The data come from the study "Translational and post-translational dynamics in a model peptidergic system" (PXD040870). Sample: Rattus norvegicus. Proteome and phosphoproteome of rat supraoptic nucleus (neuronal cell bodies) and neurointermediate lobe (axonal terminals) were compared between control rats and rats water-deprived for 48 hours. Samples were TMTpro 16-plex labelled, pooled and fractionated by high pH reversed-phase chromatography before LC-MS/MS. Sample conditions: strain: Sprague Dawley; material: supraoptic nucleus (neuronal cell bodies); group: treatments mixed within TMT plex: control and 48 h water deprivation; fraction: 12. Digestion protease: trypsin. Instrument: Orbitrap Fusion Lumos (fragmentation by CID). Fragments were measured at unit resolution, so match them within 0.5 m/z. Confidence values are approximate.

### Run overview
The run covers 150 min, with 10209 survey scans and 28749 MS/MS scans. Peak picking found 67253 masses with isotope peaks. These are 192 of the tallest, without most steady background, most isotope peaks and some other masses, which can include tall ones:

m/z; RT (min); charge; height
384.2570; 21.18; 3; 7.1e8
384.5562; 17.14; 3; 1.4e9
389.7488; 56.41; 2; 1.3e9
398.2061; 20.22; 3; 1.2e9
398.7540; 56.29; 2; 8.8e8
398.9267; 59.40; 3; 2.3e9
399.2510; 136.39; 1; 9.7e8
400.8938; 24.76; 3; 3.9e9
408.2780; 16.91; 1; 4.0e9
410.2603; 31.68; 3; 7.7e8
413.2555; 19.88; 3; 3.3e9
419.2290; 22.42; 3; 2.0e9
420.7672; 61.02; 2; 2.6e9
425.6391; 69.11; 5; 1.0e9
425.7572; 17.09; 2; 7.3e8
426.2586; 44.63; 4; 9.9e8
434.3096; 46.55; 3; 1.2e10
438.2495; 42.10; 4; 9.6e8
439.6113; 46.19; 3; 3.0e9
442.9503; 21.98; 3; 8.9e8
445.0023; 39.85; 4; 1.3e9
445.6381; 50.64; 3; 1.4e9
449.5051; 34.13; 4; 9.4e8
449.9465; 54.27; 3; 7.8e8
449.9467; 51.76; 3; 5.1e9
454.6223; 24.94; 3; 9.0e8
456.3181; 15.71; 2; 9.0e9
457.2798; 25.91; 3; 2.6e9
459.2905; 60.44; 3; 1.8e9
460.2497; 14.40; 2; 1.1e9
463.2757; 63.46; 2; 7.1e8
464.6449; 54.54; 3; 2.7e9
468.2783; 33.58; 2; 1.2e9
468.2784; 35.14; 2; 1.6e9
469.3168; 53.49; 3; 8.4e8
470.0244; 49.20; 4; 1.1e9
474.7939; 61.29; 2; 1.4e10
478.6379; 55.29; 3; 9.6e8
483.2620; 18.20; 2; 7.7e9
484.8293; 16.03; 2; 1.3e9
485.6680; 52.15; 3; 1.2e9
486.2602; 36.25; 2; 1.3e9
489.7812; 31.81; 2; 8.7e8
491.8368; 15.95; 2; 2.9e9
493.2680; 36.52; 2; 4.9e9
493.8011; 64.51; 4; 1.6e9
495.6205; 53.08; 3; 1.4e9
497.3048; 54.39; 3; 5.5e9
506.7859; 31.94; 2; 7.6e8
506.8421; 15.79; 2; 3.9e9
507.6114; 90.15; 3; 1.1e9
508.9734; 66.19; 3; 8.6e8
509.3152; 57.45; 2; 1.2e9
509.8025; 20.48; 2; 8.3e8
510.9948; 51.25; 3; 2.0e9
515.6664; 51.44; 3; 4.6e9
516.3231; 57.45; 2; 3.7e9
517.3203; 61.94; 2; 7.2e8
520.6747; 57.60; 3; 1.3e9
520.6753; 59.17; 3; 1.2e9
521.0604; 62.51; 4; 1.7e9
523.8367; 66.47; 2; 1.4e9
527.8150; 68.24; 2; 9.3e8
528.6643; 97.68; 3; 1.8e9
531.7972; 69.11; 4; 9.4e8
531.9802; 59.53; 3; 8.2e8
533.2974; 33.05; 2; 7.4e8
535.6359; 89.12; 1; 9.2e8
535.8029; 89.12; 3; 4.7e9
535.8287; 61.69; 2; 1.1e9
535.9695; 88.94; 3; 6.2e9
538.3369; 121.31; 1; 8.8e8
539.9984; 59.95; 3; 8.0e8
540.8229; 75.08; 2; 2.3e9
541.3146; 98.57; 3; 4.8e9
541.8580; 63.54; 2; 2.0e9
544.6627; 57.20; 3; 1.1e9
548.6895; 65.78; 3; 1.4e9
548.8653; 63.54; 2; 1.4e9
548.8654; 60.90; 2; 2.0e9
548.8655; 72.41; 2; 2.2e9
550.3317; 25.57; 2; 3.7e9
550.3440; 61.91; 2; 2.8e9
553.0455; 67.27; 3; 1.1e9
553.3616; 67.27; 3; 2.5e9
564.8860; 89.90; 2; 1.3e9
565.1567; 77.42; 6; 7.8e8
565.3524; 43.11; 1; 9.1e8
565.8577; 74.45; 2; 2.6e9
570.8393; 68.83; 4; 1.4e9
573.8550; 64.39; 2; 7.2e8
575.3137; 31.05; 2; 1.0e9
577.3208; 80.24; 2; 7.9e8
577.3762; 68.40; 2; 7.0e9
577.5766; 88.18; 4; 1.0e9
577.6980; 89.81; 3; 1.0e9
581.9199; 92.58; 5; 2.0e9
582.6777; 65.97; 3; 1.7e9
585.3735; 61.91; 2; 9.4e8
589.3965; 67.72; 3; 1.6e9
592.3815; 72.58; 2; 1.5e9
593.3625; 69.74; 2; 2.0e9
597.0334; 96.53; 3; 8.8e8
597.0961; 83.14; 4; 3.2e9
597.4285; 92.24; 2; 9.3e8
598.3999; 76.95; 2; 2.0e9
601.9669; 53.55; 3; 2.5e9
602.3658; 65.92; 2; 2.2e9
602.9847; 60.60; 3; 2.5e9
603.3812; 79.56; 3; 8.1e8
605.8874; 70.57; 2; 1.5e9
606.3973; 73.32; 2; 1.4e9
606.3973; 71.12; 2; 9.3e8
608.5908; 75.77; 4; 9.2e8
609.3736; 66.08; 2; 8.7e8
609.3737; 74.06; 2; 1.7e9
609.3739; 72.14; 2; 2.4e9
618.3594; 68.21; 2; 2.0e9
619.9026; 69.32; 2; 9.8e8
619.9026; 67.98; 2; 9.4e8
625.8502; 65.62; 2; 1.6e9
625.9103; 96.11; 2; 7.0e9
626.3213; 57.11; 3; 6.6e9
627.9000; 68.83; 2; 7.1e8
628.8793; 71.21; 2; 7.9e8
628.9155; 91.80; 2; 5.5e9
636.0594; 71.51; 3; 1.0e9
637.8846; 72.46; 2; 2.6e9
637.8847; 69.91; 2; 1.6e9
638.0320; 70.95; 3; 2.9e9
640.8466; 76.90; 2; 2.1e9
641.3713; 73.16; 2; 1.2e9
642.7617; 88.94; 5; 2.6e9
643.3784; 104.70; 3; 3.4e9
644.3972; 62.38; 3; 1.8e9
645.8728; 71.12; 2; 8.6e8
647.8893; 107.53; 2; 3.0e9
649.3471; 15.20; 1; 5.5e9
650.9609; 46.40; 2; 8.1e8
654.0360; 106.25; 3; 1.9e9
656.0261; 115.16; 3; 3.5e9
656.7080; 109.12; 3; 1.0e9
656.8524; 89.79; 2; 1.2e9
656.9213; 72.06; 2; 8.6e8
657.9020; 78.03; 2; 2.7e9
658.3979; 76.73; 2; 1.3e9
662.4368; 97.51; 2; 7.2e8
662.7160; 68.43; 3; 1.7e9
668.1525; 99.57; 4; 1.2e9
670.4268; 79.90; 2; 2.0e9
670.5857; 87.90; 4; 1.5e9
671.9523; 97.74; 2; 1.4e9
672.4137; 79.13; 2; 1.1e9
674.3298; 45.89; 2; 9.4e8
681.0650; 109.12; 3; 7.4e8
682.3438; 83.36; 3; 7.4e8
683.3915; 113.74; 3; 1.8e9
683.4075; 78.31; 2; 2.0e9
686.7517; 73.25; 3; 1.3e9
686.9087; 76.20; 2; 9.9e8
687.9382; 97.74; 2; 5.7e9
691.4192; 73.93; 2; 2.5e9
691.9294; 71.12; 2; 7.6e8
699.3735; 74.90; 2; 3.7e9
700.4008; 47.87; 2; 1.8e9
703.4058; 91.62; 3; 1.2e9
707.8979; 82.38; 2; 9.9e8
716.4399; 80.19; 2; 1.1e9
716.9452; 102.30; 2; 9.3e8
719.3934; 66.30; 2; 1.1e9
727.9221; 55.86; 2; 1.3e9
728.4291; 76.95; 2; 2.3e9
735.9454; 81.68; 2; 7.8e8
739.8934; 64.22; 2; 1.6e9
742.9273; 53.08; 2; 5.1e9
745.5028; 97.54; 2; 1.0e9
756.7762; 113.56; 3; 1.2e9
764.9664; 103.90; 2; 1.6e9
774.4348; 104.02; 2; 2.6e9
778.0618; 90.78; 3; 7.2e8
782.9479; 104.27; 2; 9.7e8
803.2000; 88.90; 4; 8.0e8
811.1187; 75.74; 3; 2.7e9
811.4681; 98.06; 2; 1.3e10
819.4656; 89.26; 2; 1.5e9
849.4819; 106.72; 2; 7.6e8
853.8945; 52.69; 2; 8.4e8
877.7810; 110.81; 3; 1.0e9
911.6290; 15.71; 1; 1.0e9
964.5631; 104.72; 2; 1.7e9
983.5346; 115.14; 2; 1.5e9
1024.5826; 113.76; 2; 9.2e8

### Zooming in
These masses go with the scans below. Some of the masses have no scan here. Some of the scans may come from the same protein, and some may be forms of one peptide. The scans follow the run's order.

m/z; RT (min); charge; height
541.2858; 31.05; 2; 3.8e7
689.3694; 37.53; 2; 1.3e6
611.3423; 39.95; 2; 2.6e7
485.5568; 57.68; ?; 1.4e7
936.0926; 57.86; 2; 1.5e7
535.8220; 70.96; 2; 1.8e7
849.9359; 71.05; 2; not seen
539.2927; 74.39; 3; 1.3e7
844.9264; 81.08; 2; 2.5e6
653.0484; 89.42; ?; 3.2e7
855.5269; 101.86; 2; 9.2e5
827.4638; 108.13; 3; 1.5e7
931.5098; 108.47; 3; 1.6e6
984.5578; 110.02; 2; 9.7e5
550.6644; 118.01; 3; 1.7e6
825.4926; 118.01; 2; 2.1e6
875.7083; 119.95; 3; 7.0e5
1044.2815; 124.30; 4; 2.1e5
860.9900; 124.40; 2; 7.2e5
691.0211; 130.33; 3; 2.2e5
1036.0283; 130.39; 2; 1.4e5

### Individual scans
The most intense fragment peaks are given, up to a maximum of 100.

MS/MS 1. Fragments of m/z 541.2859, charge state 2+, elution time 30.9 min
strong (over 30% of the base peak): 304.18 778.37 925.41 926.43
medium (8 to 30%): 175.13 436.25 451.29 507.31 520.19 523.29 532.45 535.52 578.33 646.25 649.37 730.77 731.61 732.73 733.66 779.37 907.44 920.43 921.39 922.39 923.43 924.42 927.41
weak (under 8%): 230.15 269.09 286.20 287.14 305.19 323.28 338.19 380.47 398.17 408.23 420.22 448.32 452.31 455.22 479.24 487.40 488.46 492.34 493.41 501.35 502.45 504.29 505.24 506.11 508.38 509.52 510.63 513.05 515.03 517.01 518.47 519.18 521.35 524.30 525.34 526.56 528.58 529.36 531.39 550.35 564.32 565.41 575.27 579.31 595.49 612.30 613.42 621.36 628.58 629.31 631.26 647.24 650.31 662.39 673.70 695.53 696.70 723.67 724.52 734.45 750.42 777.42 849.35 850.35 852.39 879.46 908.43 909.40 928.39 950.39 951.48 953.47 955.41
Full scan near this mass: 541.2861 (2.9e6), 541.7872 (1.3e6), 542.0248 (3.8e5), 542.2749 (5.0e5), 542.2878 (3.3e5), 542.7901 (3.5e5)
Assignments:
175.13  y1
304.18  y2
504.29  y4
575.27  y5
646.25  y6
436.25  b1
507.31  b2
578.33  b3
649.37  b4
778.37  b5
907.44  b6
287.14  y2-NH3
629.31  y6-NH3
631.26  b4-H2O
408.23  a1
550.35  a3
750.42  a5
879.46  a6
532.45  precursor-H2O++
579.31  b3 M+1
647.24  y6 M+1
650.31  b4 M+1
779.37  b5 M+1
908.43  b6 M+1
Proposed peptide: [TMTpro]-MAAAEER
Confidence in the match: moderate, 70%
Close rivals: other - very low, 30%
Source protein: Copine-7 (Cpne7, H1UBN0), if the peptide is right

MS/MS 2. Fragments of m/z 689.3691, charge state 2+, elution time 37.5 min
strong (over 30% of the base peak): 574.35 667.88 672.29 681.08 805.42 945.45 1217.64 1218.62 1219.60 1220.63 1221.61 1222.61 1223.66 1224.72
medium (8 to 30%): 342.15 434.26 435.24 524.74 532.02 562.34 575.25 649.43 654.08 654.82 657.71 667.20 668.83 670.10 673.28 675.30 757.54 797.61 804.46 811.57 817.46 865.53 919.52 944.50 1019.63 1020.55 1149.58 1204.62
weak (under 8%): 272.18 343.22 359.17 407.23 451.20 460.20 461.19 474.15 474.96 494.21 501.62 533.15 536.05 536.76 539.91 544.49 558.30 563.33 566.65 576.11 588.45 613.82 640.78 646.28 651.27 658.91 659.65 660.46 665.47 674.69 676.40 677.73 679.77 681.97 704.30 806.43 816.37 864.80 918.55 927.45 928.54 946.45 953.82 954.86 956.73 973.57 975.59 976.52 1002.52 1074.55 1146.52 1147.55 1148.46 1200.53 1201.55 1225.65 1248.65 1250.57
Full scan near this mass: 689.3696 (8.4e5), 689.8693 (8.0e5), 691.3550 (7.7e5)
Assignments:
359.17  y3
460.20  y4
574.35  y5
816.37  y7
944.50  y8
434.26  b1
562.34  b2
675.30  b3
804.46  b4
918.55  b5
1019.63  b6
342.15  y3-NH3
927.45  y8-NH3
1002.52  b6-NH3
563.33  b2 M+1
676.40  b3 M+1
928.54  y8-NH3 M+1
Proposed peptide: [TMTpro]-EQLENTPSR
Confidence in the match: very high, 98%
Source protein: Cyclin T2 (Ccnt2, D3ZGL6)

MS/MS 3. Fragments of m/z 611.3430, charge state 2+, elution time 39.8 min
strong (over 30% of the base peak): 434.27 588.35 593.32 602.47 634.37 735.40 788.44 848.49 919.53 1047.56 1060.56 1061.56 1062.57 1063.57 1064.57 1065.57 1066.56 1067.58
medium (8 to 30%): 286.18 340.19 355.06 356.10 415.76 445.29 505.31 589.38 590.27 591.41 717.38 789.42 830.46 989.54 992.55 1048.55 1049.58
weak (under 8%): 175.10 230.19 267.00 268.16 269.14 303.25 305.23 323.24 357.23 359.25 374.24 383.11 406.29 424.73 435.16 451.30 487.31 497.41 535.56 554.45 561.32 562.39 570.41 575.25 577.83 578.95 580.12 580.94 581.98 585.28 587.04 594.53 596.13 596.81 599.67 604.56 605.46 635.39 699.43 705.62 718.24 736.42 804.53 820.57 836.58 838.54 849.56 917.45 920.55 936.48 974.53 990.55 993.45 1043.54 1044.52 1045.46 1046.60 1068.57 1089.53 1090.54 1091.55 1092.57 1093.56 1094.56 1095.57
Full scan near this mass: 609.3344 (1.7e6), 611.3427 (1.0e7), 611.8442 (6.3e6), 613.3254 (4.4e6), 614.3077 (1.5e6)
Assignments:
175.10  y1
303.25  y2
374.24  y3
588.35  y5
717.38  y6
788.44  y7
434.27  b1
505.31  b2
634.37  b3
735.40  b4
848.49  b5
919.53  b6
1047.56  b7
286.18  y2-NH3
570.41  y5-H2O
699.43  y6-H2O
830.46  b5-H2O
406.29  a1
602.47  precursor-H2O++
435.16  b1 M+1
589.38  y5 M+1
635.39  b3 M+1
718.24  y6 M+1
736.42  b4 M+1
789.42  y7 M+1
849.56  b5 M+1
920.55  b6 M+1
1048.55  b7 M+1
Proposed peptide: [TMTpro]-EAETLAQR
Confidence in the match: very high, 99%
Source protein: Myosin heavy chain 14 (Myh14, A0A8I6A9A3)

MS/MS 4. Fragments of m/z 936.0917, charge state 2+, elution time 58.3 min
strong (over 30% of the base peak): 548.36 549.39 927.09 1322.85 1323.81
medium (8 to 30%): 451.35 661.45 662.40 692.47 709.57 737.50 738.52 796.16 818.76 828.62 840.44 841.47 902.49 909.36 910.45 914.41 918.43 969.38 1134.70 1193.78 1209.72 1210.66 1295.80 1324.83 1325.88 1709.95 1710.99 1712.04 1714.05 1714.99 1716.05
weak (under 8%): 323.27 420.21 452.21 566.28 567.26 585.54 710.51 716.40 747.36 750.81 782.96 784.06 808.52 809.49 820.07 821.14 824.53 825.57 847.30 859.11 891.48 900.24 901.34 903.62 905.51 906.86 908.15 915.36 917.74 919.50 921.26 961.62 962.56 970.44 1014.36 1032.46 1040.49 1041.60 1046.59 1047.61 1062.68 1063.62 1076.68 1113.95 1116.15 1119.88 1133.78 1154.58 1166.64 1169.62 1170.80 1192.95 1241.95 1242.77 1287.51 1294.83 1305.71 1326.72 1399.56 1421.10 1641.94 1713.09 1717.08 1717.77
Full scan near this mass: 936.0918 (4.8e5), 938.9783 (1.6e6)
Assignments:
451.35  y1
548.36  y2
661.45  y3
808.52  y4
1046.59  y6
1133.78  y7
737.50  b1
824.53  b2
961.62  b3
1062.68  b4
1209.72  b5
1322.85  b6
891.48  y5-H2O
1305.71  b6-NH3
709.57  a1
1294.83  a6
549.39  y2 M+1
738.52  b1 M+1
825.57  b2 M+1
962.56  b3 M+1
Proposed peptide: [TMTpro]-K[TMTpro]SHTFLPK[TMTpro] at M+1
Confidence in the match: very high, 99%
Source protein: 2',3'-cyclic-nucleotide 3'-phosphodiesterase (Cnp, P13233)

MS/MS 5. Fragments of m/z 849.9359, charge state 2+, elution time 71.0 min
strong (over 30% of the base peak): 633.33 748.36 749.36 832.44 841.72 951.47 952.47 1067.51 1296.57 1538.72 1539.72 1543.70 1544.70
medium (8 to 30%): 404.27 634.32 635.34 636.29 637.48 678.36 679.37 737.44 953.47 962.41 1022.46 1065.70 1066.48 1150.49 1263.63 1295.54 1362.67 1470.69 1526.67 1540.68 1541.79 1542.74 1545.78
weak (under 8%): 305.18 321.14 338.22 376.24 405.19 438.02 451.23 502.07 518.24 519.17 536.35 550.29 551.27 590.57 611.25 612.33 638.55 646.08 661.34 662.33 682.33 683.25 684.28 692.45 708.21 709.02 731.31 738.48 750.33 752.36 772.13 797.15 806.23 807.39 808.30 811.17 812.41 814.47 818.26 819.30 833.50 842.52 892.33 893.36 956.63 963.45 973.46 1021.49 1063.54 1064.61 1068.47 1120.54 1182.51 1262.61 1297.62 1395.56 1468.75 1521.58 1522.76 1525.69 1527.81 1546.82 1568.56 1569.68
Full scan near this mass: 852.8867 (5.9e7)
Assignments:
338.22  y2
550.29  y4
678.36  y5
807.39  y6
951.47  y8
1066.48  y9
1295.54  y11
404.27  b1
518.24  b2
633.33  b3
748.36  b4
892.33  b6
1021.49  b7
1262.61  b9
321.14  y2-NH3
661.34  y5-NH3
731.31  b4-NH3
376.24  a1
841.72  precursor-NH3++
405.19  b1 M+1
Proposed peptide: [TMTpro]-VNDDGSEQLVYR
Confidence in the match: very high, 99%
Source protein: Copine-7 (Cpne7, H1UBN0)

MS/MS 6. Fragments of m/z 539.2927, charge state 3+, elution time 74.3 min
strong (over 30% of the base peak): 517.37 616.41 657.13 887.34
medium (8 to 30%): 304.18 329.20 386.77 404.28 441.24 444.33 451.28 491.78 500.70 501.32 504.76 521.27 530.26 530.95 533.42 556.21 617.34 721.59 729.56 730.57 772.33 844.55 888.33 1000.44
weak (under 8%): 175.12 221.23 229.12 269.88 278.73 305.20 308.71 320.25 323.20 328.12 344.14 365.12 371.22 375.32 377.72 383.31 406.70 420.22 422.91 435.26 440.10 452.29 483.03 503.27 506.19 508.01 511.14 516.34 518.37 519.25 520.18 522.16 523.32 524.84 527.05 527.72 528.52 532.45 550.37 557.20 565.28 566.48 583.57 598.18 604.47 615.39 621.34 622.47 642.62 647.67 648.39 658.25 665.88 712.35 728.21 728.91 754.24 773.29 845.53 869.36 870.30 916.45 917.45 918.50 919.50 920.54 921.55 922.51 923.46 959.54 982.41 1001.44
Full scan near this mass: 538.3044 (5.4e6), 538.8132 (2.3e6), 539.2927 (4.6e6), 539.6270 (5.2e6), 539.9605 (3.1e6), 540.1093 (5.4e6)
Assignments:
175.12  y1
304.18  y2
441.24  y3
556.21  y4
329.20  y5++
772.33  y6
386.77  y6++
887.34  y7
444.33  y7++
1000.44  y8
500.70  y8++
404.28  b1
517.37  b2
616.41  b3
729.56  b4
844.55  b5
959.54  b6
530.95  b7++
657.13  b9++
721.59  b10++
491.78  y8-H2O++
533.42  precursor-H2O+++
518.37  b2 M+1
557.20  y4 M+1
617.34  b3 M+1
730.57  b4 M+1
773.29  y6 M+1
845.53  b5 M+1
888.33  y7 M+1
1001.44  y8 M+1
Proposed peptide: [TMTpro]-VLVLDDTN[Deamidated]HER
Confidence in the match: very high, 99%
Source protein: 2',3'-cyclic-nucleotide 3'-phosphodiesterase (Cnp, P13233)

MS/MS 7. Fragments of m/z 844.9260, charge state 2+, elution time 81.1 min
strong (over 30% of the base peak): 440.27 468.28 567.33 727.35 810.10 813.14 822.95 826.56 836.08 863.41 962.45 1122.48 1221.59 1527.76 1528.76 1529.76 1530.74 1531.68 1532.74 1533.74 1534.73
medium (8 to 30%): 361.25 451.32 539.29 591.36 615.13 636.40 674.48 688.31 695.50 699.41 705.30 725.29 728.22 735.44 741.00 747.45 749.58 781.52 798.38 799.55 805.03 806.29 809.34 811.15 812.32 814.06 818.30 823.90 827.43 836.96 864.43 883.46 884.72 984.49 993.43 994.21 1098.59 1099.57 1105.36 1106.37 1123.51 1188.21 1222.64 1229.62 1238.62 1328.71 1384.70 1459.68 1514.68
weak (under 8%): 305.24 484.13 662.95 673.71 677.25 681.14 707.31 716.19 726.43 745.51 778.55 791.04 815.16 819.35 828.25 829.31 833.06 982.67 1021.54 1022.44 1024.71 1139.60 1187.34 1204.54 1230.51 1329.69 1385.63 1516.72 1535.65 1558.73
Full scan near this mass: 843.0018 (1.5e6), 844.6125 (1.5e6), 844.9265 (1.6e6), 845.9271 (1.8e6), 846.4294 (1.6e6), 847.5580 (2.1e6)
Assignments:
361.25  y3
591.36  y5
705.30  y6
806.29  y7
863.41  y8
962.45  y9
1122.48  y10
1221.59  y11
468.28  b1
567.33  b2
727.35  b3
826.56  b4
883.46  b5
984.49  b6
1098.59  b7
1229.62  b8
1328.71  b9
1385.63  b10
1514.68  b11
688.31  y6-NH3
1204.54  y11-NH3
440.27  a1
539.29  a2
699.41  a3
798.38  a4
836.08  precursor-H2O++
728.22  b3 M+1
827.43  b4 M+1
864.43  y8 M+1
1099.57  b7 M+1
1123.51  y10 M+1
1222.64  y11 M+1
1230.51  b8 M+1
1329.69  b9 M+1
Proposed peptide: [TMTpro]-YVC[Carbamidomethyl]VGTNMVGER
Confidence in the match: very high, 99%
Source protein: Roundabout homolog 1 (Robo1, O55005)

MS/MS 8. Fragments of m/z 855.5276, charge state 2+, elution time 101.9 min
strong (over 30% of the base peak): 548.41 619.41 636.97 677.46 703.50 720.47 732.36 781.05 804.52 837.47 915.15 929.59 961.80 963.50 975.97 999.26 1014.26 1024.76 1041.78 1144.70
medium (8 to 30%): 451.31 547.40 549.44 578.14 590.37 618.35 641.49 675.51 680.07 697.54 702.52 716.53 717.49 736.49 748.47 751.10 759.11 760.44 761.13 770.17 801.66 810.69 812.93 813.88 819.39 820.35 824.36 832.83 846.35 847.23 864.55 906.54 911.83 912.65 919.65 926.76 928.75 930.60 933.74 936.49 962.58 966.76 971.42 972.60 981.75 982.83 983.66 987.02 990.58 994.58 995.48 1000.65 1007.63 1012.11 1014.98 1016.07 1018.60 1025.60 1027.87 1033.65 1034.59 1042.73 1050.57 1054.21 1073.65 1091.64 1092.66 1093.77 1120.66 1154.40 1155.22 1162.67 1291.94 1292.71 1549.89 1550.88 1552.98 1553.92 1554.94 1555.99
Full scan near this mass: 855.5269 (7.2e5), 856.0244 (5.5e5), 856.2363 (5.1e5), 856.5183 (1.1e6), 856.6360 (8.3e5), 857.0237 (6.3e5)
Assignments:
451.31  y1
548.41  y2
619.41  y3
720.47  y4
906.54  y5
1007.63  y6
1120.66  y7
590.37  b3
703.50  b4
804.52  b5
990.58  b6
1091.64  b7
1162.67  b8
1073.65  b7-H2O
1144.70  b8-H2O
675.51  a4
549.44  y2 M+1
1092.66  b7 M+1
Proposed peptide: [TMTpro]-TALLTWTAPK[TMTpro]
Confidence in the match: very high, 99%
Source protein: Tenascin XB (Tnxb, A0A8I6AJ44)

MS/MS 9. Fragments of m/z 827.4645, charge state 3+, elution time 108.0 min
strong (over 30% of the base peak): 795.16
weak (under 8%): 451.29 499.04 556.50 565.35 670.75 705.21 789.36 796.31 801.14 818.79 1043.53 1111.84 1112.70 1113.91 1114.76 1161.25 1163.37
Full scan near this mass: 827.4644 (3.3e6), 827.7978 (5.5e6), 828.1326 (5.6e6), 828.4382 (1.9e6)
Assignments:
451.29  y1
499.04  y3++
1111.84  y4
556.50  y4++
1043.53  b6-H3PO4
795.16  precursor-H3PO4+++
1112.70  y4 M+1
Proposed peptide: [TMTpro]-NQWQLS[Phospho]LDDLK[TMTpro]K[TMTpro]
Confidence in the match: moderate, 65%
Close rivals: other - very low, 35%
Source protein: 2',3'-cyclic-nucleotide 3'-phosphodiesterase (Cnp, P13233), if the peptide is right

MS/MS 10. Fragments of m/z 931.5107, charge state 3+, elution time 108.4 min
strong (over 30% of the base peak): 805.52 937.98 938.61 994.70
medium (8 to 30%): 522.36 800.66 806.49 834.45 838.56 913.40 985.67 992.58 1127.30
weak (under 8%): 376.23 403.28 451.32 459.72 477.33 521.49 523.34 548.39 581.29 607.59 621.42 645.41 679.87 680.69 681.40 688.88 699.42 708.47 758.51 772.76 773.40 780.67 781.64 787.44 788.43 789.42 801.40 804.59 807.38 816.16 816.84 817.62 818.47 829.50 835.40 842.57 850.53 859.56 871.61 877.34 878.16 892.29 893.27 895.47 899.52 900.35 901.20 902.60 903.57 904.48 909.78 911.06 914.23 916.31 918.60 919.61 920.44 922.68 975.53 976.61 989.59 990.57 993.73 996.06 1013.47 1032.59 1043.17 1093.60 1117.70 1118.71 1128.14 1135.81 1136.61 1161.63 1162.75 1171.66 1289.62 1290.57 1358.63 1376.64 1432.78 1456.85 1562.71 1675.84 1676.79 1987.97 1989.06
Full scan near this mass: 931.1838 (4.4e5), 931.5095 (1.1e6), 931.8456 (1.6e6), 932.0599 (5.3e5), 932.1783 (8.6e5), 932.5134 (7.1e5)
Assignments:
451.32  y1
522.36  y2
621.42  y3
708.47  y4
805.52  y5
403.28  y5++
918.60  y6
989.59  y7
1117.70  y8
909.78  y14++
376.23  b1
477.33  b2
904.48  b7
975.53  b8
1161.63  b10
1289.62  b11
1376.64  b12
688.88  b12++
1562.71  b13
1675.84  b14
838.56  b14++
902.60  b15++
937.98  b16++
1987.97  b17
994.70  b17++
1043.17  b18++
1171.66  b21++
787.44  y5-H2O
985.67  b17-H2O++
1127.30  b20-H2O++
523.34  y2 M+1
788.43  y5-H2O M+1
806.49  y5 M+1
919.61  y6 M+1
976.61  b8 M+1
990.57  y7 M+1
1118.71  y8 M+1
1162.75  b10 M+1
1290.57  b11 M+1
1676.79  b14 M+1
1989.06  b17 M+1
Proposed peptide: [TMTpro]-ATGPSGEAGEQSWIQALPSVAK[TMTpro]
Confidence in the match: very high, 99%
Source protein: D-glutamate cyclase, mitochondrial (Dglucy, D4A9W3)

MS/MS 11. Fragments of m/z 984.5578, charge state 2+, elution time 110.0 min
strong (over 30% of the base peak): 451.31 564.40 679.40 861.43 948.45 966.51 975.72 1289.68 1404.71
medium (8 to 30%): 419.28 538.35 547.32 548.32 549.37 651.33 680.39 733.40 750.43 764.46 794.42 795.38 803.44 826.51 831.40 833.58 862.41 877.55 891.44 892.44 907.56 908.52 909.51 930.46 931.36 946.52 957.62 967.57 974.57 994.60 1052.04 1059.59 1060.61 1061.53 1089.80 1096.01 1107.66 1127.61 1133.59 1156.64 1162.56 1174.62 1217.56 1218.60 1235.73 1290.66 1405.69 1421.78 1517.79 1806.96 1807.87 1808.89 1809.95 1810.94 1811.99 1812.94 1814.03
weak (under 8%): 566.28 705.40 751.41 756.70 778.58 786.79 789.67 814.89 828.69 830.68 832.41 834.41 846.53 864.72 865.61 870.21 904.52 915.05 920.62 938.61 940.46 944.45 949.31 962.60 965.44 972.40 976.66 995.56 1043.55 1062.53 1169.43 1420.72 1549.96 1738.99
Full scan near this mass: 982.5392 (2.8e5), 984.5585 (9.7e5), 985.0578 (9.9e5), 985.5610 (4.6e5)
Assignments:
451.31  y1
564.40  y2
679.40  y3
794.42  y4
907.56  y5
994.60  y6
1107.66  y7
1235.73  y8
1421.78  y9
1549.96  y10
419.28  b1
547.32  b2
733.40  b3
861.43  b4
974.57  b5
1174.62  b7
1289.68  b8
1404.71  b9
1517.79  b10
1043.55  b6-H2O
1156.64  b7-H2O
705.40  a3
946.52  a5
975.72  precursor-H2O++
680.39  y3 M+1
795.38  y4 M+1
862.41  b4 M+1
995.56  y6 M+1
1290.66  b8 M+1
1405.69  b9 M+1
Proposed peptide: [TMTpro]-NQWQLSLDDLK[TMTpro]
Confidence in the match: very high, 99%
Source protein: 2',3'-cyclic-nucleotide 3'-phosphodiesterase (Cnp, P13233)

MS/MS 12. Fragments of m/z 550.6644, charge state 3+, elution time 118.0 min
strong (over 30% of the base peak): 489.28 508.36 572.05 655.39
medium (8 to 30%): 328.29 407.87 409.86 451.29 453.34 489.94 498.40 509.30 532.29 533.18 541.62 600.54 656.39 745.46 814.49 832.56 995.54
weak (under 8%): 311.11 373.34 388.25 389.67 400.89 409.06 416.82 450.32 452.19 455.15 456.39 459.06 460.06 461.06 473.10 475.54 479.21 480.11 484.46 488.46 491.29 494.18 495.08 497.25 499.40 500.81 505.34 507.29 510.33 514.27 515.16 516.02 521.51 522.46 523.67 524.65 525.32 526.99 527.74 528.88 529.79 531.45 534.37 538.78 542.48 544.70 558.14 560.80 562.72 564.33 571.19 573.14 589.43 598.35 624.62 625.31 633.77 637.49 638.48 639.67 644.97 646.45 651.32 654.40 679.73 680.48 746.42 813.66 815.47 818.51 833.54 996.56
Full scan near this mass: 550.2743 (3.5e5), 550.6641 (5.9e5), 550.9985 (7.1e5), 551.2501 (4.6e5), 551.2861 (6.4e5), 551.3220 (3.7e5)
Assignments:
451.29  y1
508.36  y2
655.39  y3
328.29  y3++
409.86  y4++
453.34  y5++
533.18  b2
646.45  b3
745.46  b4
373.34  b4++
832.56  b5
416.82  b5++
995.54  b6
498.40  b6++
572.05  b7++
600.54  b8++
814.49  b5-H2O
407.87  b5-H2O++
489.28  b6-H2O++
452.19  y1 M+1
509.30  y2 M+1
534.37  b2 M+1
656.39  y3 M+1
746.42  b4 M+1
815.47  b5-H2O M+1
833.54  b5 M+1
996.56  b6 M+1
Proposed peptide: [TMTpro]-LDLVSYFGK[TMTpro]
Confidence in the match: very high, 99%
Source protein: 2',3'-cyclic-nucleotide 3'-phosphodiesterase (Cnp, P13233)

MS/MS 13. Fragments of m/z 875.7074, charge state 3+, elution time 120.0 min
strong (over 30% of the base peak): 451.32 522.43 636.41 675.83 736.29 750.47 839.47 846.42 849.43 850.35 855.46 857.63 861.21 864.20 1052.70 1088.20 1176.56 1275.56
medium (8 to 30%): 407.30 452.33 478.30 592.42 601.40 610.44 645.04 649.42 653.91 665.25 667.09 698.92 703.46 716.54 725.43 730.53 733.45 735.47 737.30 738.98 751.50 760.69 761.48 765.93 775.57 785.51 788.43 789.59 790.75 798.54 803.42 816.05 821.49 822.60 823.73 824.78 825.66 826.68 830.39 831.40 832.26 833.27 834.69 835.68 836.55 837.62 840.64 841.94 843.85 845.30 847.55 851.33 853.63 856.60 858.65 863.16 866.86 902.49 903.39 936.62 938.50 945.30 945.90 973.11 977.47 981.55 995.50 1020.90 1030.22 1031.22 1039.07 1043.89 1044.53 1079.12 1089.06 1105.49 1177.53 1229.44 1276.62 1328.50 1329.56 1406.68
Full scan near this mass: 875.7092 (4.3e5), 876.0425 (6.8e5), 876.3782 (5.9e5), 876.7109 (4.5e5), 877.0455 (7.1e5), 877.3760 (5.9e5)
Assignments: none made
Proposed peptide: unidentified

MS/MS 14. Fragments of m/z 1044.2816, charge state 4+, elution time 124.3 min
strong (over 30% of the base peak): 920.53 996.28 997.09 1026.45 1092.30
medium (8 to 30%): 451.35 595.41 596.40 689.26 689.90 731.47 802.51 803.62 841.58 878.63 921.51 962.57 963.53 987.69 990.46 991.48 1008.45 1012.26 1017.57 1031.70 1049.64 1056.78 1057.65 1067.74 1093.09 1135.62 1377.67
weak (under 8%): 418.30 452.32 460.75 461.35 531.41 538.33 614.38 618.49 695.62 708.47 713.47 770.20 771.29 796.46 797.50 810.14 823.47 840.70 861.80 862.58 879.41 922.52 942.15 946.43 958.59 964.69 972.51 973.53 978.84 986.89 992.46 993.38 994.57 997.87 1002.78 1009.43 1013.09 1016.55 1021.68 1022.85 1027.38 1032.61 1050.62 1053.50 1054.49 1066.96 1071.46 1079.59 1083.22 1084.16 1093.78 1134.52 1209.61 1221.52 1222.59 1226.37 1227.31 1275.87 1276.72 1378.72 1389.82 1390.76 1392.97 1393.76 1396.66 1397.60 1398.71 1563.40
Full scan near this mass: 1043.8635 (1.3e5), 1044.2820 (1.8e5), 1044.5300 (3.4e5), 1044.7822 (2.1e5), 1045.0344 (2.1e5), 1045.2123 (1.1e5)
Assignments:
451.35  y1
538.33  y2
595.41  y3
708.47  y4
823.47  y5
920.53  y6
991.48  y7
1377.67  y11
996.28  y17++
1031.70  y18++
418.30  b1
531.41  b2
618.49  b3
731.47  b4
802.51  b5
962.57  b6
1049.64  b7
1056.78  b18++
1092.30  b19++
973.53  y7-H2O
713.47  b4-H2O
596.40  y3 M+1
921.51  y6 M+1
963.53  b6 M+1
992.46  y7 M+1
1050.62  b7 M+1
1378.72  y11 M+1
Proposed peptide: [TMTpro]-ILSLAC[Carbamidomethyl]SPN[Deamidated]GASFVC[Carbamidomethyl]SAAAPSLTSQPDSSAPDIGSK[TMTpro] at M+1
Confidence in the match: high, 90%
Source protein: WD repeat-containing protein 91 (Wdr91, B2RYI0)

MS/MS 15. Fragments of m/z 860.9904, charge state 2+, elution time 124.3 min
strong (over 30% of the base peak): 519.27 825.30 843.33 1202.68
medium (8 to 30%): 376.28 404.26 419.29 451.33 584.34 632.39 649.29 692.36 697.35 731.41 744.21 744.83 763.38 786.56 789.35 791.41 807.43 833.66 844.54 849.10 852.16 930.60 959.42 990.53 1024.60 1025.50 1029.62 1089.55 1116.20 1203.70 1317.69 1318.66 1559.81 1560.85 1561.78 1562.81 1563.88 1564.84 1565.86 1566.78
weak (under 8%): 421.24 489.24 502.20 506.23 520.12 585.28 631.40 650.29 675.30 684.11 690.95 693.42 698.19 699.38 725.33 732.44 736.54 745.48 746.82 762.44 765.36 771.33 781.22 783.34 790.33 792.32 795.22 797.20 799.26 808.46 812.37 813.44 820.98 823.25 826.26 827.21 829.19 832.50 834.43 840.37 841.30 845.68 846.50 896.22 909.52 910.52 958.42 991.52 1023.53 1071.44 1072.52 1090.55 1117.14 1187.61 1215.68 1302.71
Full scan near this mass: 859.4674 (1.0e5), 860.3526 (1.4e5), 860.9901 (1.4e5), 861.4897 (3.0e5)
Assignments:
419.29  y3
506.23  y4
692.36  y5
791.41  y6
990.53  y8
1089.55  y9
1202.68  y10
1317.69  y11
404.26  b1
519.27  b2
632.39  b3
731.41  b4
930.60  b6
1029.62  b7
1215.68  b8
1302.71  b9
489.24  y4-NH3
675.30  y5-NH3
1072.52  y9-NH3
376.28  a1
852.16  precursor-H2O++
520.12  b2 M+1
693.42  y5 M+1
732.44  b4 M+1
792.32  y6 M+1
991.52  y8 M+1
1090.55  y9 M+1
1203.70  y10 M+1
1318.66  y11 M+1
Proposed peptide: [TMTpro]-VDIVQAVWSPFR
Confidence in the match: very high, 99%
Source protein: Vitamin K-dependent gamma-carboxylase (Ggcx, O88496)

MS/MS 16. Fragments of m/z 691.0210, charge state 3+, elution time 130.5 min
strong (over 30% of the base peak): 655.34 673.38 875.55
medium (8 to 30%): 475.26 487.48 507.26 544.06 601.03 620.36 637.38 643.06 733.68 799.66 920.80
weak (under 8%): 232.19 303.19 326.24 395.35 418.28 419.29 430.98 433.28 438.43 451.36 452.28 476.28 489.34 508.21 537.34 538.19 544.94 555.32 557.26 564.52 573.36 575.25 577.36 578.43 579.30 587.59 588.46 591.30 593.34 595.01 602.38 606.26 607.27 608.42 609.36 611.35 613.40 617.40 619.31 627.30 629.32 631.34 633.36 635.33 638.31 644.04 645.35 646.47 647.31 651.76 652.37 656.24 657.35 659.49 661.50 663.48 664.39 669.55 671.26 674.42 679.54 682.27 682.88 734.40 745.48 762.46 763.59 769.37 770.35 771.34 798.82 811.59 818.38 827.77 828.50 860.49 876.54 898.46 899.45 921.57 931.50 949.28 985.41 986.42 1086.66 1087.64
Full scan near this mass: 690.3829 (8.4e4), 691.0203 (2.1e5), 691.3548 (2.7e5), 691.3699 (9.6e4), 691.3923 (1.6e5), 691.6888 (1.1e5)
Assignments:
232.19  y2
303.19  y3
418.28  y4
475.26  y5
769.37  y7
898.46  y8
985.41  y9
617.40  b3
745.48  b4
860.49  b5
1086.66  b7
544.06  b7++
733.68  b10++
920.80  b14++
643.06  b9-H2O++
419.29  y4 M+1
770.35  y7 M+1
899.45  y8 M+1
986.42  y9 M+1
Proposed peptide: [TMTpro]-QALQDLLSEYMGN[Deamidated]AGR
Confidence in the match: high, 90%
Source protein: Catenin alpha-1 (Ctnna1, Q5U302)

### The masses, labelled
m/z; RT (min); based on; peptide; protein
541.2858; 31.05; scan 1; [TMTpro]-MAAAEER (uncertain); Cpne7, if the peptide is right
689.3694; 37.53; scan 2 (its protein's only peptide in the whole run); [TMTpro]-EQLENTPSR; Ccnt2 (rests on one peptide)
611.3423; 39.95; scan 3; [TMTpro]-EAETLAQR; Myh14
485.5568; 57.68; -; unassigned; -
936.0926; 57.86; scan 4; [TMTpro]-K[TMTpro]SHTFLPK[TMTpro] at M+1; Cnp
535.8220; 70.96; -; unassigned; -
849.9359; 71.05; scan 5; [TMTpro]-VNDDGSEQLVYR; Cpne7
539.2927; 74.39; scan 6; [TMTpro]-VLVLDDTN[Deamidated]HER; Cnp
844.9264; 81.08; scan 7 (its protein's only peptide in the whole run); [TMTpro]-YVC[Carbamidomethyl]VGTNMVGER; Robo1 (rests on one peptide)
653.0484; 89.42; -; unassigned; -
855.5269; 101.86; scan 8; [TMTpro]-TALLTWTAPK[TMTpro]; Tnxb
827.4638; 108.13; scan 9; [TMTpro]-NQWQLS[Phospho]LDDLK[TMTpro]K[TMTpro] (uncertain); Cnp, if the peptide is right
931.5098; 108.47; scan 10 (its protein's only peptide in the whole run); [TMTpro]-ATGPSGEAGEQSWIQALPSVAK[TMTpro]; Dglucy (rests on one peptide)
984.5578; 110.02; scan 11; [TMTpro]-NQWQLSLDDLK[TMTpro]; Cnp
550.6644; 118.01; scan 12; [TMTpro]-LDLVSYFGK[TMTpro]; Cnp
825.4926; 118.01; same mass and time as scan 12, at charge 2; [TMTpro]-LDLVSYFGK[TMTpro]; Cnp
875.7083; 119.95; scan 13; unassigned; -
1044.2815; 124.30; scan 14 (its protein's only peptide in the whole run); [TMTpro]-ILSLAC[Carbamidomethyl]SPN[Deamidated]GASFVC[Carbamidomethyl]SAAAPSLTSQPDSSAPDIGSK[TMTpro] at M+1; Wdr91 (rests on one peptide)
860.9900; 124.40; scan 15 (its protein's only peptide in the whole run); [TMTpro]-VDIVQAVWSPFR; Ggcx (rests on one peptide)
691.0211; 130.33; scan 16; [TMTpro]-QALQDLLSEYMGN[Deamidated]AGR; Ctnna1
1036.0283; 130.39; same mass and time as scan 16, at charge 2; [TMTpro]-QALQDLLSEYMGN[Deamidated]AGR; Ctnna1

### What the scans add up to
- Scans 4, 6, 11 and 12: 4 peptides of 2',3'-cyclic-nucleotide 3'-phosphodiesterase (Cnp, P13233). These scans cover residues 8-15, 117-127, 164-174 and 235-243 of its 420 residues. Scan 9 may belong here too.